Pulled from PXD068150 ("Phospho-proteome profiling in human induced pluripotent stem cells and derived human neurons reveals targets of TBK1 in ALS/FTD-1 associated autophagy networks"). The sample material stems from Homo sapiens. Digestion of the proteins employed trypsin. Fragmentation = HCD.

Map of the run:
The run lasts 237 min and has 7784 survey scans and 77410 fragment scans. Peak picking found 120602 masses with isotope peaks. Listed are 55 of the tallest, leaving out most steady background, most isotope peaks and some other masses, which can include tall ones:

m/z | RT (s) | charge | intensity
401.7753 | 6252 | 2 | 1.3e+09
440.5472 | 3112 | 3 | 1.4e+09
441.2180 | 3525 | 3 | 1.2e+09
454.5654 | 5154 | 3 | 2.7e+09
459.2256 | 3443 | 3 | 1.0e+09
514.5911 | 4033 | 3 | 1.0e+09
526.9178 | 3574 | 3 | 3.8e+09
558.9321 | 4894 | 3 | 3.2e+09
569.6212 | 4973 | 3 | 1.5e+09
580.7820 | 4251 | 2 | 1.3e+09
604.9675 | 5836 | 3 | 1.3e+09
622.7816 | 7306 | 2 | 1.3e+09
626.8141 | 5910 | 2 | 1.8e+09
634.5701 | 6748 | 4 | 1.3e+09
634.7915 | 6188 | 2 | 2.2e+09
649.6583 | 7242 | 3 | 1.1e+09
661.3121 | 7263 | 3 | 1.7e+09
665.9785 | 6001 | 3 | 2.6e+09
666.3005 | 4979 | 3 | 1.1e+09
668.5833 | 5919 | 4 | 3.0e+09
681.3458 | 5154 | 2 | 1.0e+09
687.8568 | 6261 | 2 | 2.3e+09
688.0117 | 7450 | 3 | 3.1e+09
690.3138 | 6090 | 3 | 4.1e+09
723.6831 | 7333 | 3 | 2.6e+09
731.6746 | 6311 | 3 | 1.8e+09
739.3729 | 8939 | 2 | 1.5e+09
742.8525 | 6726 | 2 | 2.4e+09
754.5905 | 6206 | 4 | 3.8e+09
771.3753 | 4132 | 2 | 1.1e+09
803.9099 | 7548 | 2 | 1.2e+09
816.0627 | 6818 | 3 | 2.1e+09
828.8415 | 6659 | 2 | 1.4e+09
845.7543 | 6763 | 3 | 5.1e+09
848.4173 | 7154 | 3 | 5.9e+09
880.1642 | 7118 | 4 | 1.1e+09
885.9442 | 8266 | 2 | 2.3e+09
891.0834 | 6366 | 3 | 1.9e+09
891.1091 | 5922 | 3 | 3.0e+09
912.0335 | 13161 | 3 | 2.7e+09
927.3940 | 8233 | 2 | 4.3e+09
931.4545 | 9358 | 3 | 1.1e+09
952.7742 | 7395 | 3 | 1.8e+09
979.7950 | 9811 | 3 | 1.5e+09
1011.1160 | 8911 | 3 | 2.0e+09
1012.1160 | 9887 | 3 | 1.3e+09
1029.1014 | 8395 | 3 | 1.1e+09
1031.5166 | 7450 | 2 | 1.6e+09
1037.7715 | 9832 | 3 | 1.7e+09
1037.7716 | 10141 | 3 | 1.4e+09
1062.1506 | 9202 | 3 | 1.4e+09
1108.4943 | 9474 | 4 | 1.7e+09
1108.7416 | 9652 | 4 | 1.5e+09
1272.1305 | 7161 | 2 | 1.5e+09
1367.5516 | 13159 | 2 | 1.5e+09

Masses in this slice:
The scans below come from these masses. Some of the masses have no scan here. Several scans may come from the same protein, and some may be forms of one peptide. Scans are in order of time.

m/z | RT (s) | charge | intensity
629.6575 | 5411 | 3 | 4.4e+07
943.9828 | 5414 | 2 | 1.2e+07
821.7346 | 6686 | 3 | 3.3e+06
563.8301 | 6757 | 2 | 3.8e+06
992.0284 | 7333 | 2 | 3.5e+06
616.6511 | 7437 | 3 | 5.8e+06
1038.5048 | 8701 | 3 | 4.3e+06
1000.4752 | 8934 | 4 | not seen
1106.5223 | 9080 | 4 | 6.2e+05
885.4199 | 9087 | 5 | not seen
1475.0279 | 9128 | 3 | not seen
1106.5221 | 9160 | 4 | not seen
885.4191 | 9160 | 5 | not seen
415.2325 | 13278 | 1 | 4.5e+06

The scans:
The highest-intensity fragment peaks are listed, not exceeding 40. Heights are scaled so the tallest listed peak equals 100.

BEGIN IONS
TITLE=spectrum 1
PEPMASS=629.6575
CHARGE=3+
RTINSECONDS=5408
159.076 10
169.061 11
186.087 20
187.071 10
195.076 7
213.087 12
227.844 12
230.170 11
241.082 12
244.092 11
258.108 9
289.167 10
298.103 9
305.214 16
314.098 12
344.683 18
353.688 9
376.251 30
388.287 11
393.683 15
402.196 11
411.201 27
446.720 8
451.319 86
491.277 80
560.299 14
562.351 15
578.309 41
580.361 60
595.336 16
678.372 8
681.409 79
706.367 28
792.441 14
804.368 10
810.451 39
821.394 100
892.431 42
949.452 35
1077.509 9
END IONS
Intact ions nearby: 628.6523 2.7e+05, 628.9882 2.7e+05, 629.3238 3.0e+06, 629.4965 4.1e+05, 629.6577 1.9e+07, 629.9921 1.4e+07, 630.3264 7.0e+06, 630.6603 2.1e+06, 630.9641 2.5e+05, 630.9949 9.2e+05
Assigned peaks: 821.394 b5, 451.319 y1, 491.277 b2, 681.409 y3, 580.361 y2, 892.431 b6, 578.309 b3, 810.451 y4, 949.452 b7, 376.251 b1, 706.367 b4, 186.087 int GQ, 305.214 whole tag, 562.351 y2-18, 792.441 y4-18, 560.299 b3-18, 244.092 int QD, 159.076 int DA-28, 187.071 int DA, 804.368 b5-17, 1077.509 b8, 258.108 int QE, 678.372 a4
Ranking:
* [TMTpro]-ADSQDAGQETEK[TMTpro] 99%
Source protein: A-kinase anchor protein 12 (AKAP12, Q02952)

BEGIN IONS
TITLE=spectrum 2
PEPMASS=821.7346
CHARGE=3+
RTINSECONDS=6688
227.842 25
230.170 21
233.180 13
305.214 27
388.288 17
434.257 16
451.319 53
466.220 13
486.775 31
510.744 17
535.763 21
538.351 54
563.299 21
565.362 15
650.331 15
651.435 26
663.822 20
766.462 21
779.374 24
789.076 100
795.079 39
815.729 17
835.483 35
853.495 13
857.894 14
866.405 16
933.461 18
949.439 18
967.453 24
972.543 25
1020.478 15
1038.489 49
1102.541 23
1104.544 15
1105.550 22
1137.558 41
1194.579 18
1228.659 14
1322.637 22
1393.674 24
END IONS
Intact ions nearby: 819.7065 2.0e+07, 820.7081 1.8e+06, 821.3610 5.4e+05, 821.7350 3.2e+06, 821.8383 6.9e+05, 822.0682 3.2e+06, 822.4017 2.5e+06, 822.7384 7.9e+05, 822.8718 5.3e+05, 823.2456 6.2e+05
Assigned peaks: 789.076 p-98^3, 538.351 y2, 451.319 y1, 1038.489 b7, 1137.558 b8, 835.483 y5-98, 486.775 y6-98^2, 305.214 whole tag, 651.435 y3, 972.543 y6-98, 1393.674 b11, 779.374 b4, 967.453 b6, 1322.637 b10, 766.462 y4, 535.763 y6^2, 563.299 b2, 663.822 y9^2, 933.461 y5, 1194.579 b9, 949.439 b6-18, 815.729 p-18^3, 434.257 b1, 866.405 b5, 650.331 b3, 1020.478 b7-18, 857.894 b14-98^2, 1228.659 y9-98
Ranking:
* [TMTpro]-EESESTAVGQAHS[Phospho]DISK[TMTpro] 99%
Source protein: A-kinase anchor protein 12 (AKAP12, Q02952)

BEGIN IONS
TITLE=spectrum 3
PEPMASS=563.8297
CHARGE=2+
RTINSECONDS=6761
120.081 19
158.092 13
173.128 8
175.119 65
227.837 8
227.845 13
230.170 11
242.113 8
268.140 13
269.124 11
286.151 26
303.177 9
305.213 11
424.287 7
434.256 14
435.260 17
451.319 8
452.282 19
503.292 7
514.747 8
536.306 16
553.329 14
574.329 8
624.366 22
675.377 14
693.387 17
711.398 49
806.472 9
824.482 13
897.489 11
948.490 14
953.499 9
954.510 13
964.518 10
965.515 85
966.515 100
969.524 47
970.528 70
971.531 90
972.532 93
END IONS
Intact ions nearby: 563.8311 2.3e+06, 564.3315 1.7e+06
Assigned peaks: 175.119 y1, 711.398 b4, 286.151 y2-17, 624.366 b3, 452.282 b1, 120.081 immonium F, 693.387 b4-18, 675.377 y6, 553.329 b2, 824.482 b5, 158.092 y1-17, 305.213 whole tag, 303.177 y2, 806.472 b5-18, 574.329 y5, 503.292 y4, 424.287 a1
Ranking:
* [TMTpro]-FTASIQR 99%
Source protein: Structural maintenance of chromosomes protein 4 (SMC4, Q9NTJ3)

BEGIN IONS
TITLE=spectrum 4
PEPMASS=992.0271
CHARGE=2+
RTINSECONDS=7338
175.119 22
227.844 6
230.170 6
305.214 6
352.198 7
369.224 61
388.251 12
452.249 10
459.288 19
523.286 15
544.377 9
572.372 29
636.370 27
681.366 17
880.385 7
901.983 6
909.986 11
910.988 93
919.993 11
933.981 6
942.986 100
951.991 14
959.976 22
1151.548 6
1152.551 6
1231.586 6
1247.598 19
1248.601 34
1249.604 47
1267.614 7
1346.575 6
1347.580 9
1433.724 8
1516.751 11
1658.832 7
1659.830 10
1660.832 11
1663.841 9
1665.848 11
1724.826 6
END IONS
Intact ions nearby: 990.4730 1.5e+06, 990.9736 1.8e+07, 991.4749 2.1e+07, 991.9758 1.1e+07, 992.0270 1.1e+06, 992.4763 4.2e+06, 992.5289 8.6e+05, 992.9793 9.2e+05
Assigned peaks: 305.214 whole tag
Ranking:
* [TMTpro]-EDAQEVELQEGK[TMTpro] 60%
* [TMTpro]-ASGRPHGNTTASTAPPR as its M+1 isotope 15%
Different peptides fit this precursor.
Source protein: A-kinase anchor protein 12 (AKAP12, Q02952), if the peptide is right

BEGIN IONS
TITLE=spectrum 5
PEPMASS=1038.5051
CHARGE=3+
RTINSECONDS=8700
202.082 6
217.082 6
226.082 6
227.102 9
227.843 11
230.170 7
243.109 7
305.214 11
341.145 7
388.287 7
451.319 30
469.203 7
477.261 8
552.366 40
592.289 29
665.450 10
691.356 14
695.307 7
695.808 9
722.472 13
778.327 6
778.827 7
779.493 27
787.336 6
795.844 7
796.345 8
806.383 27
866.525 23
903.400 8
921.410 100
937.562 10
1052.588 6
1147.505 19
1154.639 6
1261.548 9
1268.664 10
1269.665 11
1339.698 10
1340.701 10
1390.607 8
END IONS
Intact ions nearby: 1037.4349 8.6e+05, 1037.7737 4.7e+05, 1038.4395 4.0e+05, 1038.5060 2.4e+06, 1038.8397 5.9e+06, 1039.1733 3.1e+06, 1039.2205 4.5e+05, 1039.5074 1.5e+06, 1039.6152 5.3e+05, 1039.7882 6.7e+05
Assigned peaks: 921.410 b6, 552.366 y2, 451.319 y1, 592.289 b3, 806.383 b5, 779.493 y5, 866.525 y6, 1147.505 b8, 691.356 b4, 722.472 y4, 1269.665 y10 iso1, 305.214 whole tag, 1340.701 y11 iso1, 937.562 y7, 665.450 y3, 1268.664 y10, 1339.698 y11, 1261.548 b9, 227.102 int PE, 903.400 b6-18, 477.261 b2, 341.145 int PEN, 243.109 int NQ, 469.203 int PENQ, 217.082 int DT, 1052.588 y8, 202.082 int NS
Ranking:
* [TMTpro]-GDDVDDPENQNSALADTDASGGLTK[TMTpro] 99%
Source protein: A-kinase anchor protein 12 (AKAP12, Q02952)

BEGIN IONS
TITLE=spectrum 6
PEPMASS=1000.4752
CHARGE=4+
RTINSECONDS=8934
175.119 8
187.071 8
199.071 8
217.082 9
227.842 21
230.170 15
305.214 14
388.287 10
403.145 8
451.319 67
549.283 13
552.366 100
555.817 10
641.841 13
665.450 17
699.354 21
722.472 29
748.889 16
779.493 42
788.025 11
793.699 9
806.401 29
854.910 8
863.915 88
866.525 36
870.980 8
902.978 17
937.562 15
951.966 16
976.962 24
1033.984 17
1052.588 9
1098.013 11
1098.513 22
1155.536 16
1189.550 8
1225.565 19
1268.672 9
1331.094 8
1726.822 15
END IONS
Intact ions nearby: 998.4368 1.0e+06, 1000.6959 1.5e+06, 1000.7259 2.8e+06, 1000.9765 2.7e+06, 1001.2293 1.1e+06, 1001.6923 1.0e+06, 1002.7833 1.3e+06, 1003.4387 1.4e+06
Relative to scan 5, the neutral mass is about 885.38 Da heavier. The peaks in common include that scan's y2, y3, y4, y5, y6, y7, y8 and y10.
Assigned peaks: 552.366 y2, 863.915 b10^2, 451.319 y1, 779.493 y5, 866.525 y6, 806.401 b9^2, 722.472 y4, 976.962 b12^2, 1098.513 b14^2 iso1, 699.354 b7^2, 665.450 y3, 1033.984 b13^2, 748.889 b8^2, 937.562 y7, 1726.822 b10, 305.214 whole tag, 549.283 b2, 641.841 b6^2, 1098.013 b14^2, 555.817 b4^2, 1052.588 y8, 1268.672 y10, 217.082 int DT, 1189.550 b16-98^2, 854.910 b10-18^2, 199.071 int DT-18, 403.145 int ADTD, 187.071 int AD
Ranking:
* [TMTpro]-EDEK[TMTpro]GDDVDDPENQNS[Phospho]ALADTDASGGLTK[TMTpro] 95%
Source protein: A-kinase anchor protein 12 (AKAP12, Q02952)

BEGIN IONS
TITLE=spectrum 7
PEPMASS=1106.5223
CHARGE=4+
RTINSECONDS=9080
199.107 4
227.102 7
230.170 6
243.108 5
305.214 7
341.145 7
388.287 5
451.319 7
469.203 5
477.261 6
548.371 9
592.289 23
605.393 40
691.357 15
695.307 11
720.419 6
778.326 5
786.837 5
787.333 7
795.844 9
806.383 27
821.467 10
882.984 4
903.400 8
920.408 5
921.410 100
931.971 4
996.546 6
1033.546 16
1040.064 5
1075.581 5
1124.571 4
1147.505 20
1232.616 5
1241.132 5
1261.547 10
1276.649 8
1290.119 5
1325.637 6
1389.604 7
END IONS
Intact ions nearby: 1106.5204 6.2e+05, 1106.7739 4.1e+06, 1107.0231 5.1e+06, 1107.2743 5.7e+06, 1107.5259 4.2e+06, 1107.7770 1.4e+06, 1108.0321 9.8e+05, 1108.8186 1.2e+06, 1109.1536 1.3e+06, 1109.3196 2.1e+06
Against scan 5, this peptide measures about 1309.57 Da heavier. Recurring here: that scan's b2, b3, b4, b5, b6, b8, b9 and y1.
Assigned peaks: 921.410 b6, 605.393 y3, 806.383 b5, 592.289 b3, 1147.505 b8, 691.357 b4, 1261.547 b9, 548.371 y2, 903.400 b6-18, 341.145 int PEN, 305.214 whole tag, 451.319 y1, 227.102 int PE, 1389.604 b10, 477.261 b2, 469.203 int PENQ, 243.108 int NQ, 199.107 int PE-28
Ranking:
* [TMTpro]-GDDVDDPENQNSALADTDASGGLTK[TMTpro]ES[Phospho]PDTNGPK[TMTpro] 50%
* [TMTpro]-GDDVDDPENQNSALADTDAS[Phospho]GGLTK[TMTpro]ESPDTNGPK[TMTpro] 10%
* [TMTpro]-GDDVDDPENQNSALADTDASGGLTK[TMTpro]ESPDT[Phospho]NGPK[TMTpro] 10%
* [TMTpro]-GDDVDDPENQNS[Phospho]ALADTDASGGLTK[TMTpro]ESPDTNGPK[TMTpro] 5%
These differ only in where the modification sits.
Source protein: A-kinase anchor protein 12 (AKAP12, Q02952), if the peptide is right

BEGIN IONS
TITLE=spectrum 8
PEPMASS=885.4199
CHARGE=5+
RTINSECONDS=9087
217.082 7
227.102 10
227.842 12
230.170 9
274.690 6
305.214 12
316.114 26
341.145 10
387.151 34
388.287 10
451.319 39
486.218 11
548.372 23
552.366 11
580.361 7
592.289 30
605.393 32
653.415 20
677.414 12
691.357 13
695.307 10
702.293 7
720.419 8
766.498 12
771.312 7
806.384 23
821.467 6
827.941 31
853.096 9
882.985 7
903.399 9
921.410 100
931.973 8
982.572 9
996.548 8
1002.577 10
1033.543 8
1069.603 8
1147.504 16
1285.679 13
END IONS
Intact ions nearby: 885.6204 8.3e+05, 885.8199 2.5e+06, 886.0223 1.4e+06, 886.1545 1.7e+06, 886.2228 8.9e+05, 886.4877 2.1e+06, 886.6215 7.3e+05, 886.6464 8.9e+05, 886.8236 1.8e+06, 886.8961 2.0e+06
Assigned peaks: 921.410 b6, 451.319 y1, 605.393 y3, 592.289 b3, 548.372 y2, 806.384 b5, 1147.504 b8, 691.357 b4, 305.214 whole tag, 227.102 int PE, 341.145 int PEN, 903.399 b6-18, 217.082 int DT, 274.690 y2^2
Ranking:
* [TMTpro]-GDDVDDPENQNSALADTDASGGLTK[TMTpro]ES[Phospho]PDTNGPK[TMTpro] 30%
* [TMTpro]-GDDVDDPENQNSALADTDASGGLTK[TMTpro]ESPDT[Phospho]NGPK[TMTpro] 5%
* [TMTpro]-GDDVDDPENQNS[Phospho]ALADTDASGGLTK[TMTpro]ESPDTNGPK[TMTpro] 5%
* [TMTpro]-GDDVDDPENQNSALADTDAS[Phospho]GGLTK[TMTpro]ESPDTNGPK[TMTpro] 5%
These differ only in where the modification sits.
Source protein: A-kinase anchor protein 12 (AKAP12, Q02952), if the peptide is right

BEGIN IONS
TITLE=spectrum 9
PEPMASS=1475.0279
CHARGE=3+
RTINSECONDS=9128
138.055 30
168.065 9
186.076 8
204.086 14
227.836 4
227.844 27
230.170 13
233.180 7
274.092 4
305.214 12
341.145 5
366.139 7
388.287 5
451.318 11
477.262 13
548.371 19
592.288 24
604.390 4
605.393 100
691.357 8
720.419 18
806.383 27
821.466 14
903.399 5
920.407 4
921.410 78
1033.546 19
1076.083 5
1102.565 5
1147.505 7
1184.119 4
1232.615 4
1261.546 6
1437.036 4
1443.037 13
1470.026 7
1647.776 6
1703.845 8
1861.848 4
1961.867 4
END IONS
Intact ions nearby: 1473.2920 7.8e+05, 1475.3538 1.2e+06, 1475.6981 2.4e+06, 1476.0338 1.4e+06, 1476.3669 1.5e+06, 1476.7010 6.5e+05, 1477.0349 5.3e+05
Assigned peaks: 605.393 y3, 921.410 b6, 806.383 b5, 592.288 b3, 548.371 y2, 477.262 b2, 305.214 whole tag, 451.318 y1, 691.357 b4, 1147.505 b8, 1261.546 b9, 341.145 int PEN, 903.399 b6-18
Ranking:
* [TMTpro]-GDDVDDPENQNSALADTDASGGLTK[TMTpro]ES[Phospho]PDTNGPK[TMTpro] 45%
* [TMTpro]-GDDVDDPENQNS[Phospho]ALADTDASGGLTK[TMTpro]ESPDTNGPK[TMTpro] 15%
* [TMTpro]-GDDVDDPENQNSALADTDAS[Phospho]GGLTK[TMTpro]ESPDTNGPK[TMTpro] 10%
* [TMTpro]-GDDVDDPENQNSALADT[Phospho]DASGGLTK[TMTpro]ESPDTNGPK[TMTpro] 5%
These differ only in where the modification sits.
Source protein: A-kinase anchor protein 12 (AKAP12, Q02952), if the peptide is right

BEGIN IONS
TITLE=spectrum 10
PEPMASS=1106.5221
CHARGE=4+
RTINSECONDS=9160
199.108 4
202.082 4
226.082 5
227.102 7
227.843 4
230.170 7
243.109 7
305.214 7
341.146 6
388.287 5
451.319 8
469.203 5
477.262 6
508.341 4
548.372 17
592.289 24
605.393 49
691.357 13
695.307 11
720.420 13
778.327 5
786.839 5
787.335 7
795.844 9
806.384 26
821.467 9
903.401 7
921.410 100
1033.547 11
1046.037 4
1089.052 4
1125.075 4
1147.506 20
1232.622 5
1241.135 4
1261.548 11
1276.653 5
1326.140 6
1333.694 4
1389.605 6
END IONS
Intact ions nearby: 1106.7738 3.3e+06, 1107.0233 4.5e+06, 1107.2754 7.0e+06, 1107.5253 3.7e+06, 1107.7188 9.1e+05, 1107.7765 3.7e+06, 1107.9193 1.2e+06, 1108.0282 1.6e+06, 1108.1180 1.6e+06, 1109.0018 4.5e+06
Against scan 5, this peptide measures about 1309.57 Da heavier. The peaks in common include that scan's b2, b3, b4, b5, b6, b8, b9 and y1.
Assigned peaks: 921.410 b6, 605.393 y3, 806.384 b5, 592.289 b3, 1147.506 b8, 548.372 y2, 691.357 b4, 1261.548 b9, 451.319 y1, 903.401 b6-18, 305.214 whole tag, 227.102 int PE, 243.109 int NQ, 341.146 int PEN, 477.262 b2, 1389.605 b10, 469.203 int PENQ, 199.108 int PE-28, 202.082 int NS
Ranking:
* [TMTpro]-GDDVDDPENQNSALADTDASGGLTK[TMTpro]ES[Phospho]PDTNGPK[TMTpro] 50%
* [TMTpro]-GDDVDDPENQNSALADTDAS[Phospho]GGLTK[TMTpro]ESPDTNGPK[TMTpro] 10%
* [TMTpro]-GDDVDDPENQNSALADTDASGGLTK[TMTpro]ESPDT[Phospho]NGPK[TMTpro] 10%
* [TMTpro]-GDDVDDPENQNS[Phospho]ALADTDASGGLTK[TMTpro]ESPDTNGPK[TMTpro] 5%
These differ only in where the modification sits.
Source protein: A-kinase anchor protein 12 (AKAP12, Q02952), if the peptide is right

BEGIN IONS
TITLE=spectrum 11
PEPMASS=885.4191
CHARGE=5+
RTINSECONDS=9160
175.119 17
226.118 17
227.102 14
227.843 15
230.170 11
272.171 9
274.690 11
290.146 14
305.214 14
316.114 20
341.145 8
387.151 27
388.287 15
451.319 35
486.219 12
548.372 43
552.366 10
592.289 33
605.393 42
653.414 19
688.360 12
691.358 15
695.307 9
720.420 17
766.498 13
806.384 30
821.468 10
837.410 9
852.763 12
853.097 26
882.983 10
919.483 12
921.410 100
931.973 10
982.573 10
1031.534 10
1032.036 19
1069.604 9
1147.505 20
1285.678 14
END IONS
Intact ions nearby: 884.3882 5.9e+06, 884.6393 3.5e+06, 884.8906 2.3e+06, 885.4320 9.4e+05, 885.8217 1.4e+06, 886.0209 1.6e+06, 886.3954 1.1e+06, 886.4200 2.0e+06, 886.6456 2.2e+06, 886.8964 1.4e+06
Assigned peaks: 921.410 b6, 548.372 y2, 605.393 y3, 451.319 y1, 592.289 b3, 806.384 b5, 1147.505 b8, 691.358 b4, 227.102 int PE, 305.214 whole tag, 274.690 y2^2, 341.145 int PEN
Ranking:
* [TMTpro]-GDDVDDPENQNSALADTDASGGLTK[TMTpro]ES[Phospho]PDTNGPK[TMTpro] 35%
* [TMTpro]-GDDVDDPENQNS[Phospho]ALADTDASGGLTK[TMTpro]ESPDTNGPK[TMTpro] 5%
* [TMTpro]-GDDVDDPENQNSALADTDASGGLTK[TMTpro]ESPDT[Phospho]NGPK[TMTpro] 5%
* [TMTpro]-GDDVDDPENQNSALADTDAS[Phospho]GGLTK[TMTpro]ESPDTNGPK[TMTpro] 5%
These differ only in where the modification sits.
Source protein: A-kinase anchor protein 12 (AKAP12, Q02952), if the peptide is right

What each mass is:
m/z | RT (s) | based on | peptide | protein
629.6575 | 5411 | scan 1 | [TMTpro]-ADSQDAGQETEK[TMTpro] | AKAP12
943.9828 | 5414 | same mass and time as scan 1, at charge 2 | [TMTpro]-ADSQDAGQETEK[TMTpro] | AKAP12
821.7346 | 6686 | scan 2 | [TMTpro]-EESESTAVGQAHS[Phospho]DISK[TMTpro] | AKAP12
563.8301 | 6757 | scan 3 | [TMTpro]-FTASIQR | SMC4
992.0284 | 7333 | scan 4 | [TMTpro]-EDAQEVELQEGK[TMTpro] (uncertain) | AKAP12, if the peptide is right
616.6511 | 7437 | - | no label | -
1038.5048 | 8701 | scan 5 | [TMTpro]-GDDVDDPENQNSALADTDASGGLTK[TMTpro] | AKAP12
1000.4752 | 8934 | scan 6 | [TMTpro]-EDEK[TMTpro]GDDVDDPENQNS[Phospho]ALADTDASGGLTK[TMTpro] | AKAP12
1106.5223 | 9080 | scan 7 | [TMTpro]-GDDVDDPENQNSALADTDASGGLTK[TMTpro]ES[Phospho]PDTNGPK[TMTpro] (uncertain) | AKAP12, if the peptide is right
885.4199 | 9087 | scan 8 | [TMTpro]-GDDVDDPENQNSALADTDASGGLTK[TMTpro]ES[Phospho]PDTNGPK[TMTpro] (only a guess) | AKAP12, if the peptide is right
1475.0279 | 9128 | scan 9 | [TMTpro]-GDDVDDPENQNSALADTDASGGLTK[TMTpro]ES[Phospho]PDTNGPK[TMTpro] (only a guess) | AKAP12, if the peptide is right
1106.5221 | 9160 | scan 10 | [TMTpro]-GDDVDDPENQNSALADTDASGGLTK[TMTpro]ES[Phospho]PDTNGPK[TMTpro] (uncertain) | AKAP12, if the peptide is right
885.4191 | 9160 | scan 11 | [TMTpro]-GDDVDDPENQNSALADTDASGGLTK[TMTpro]ES[Phospho]PDTNGPK[TMTpro] (only a guess) | AKAP12, if the peptide is right
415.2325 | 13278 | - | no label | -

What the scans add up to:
- Scans 1, 2, 5 and 6: 4 peptides of A-kinase anchor protein 12 (AKAP12, Q02952). These scans cover residues 1585-1596, 1616-1632 and 1697-1725 of its 1782 residues. Scans 4, 7, 8, 9, 10 and 11 may belong here too.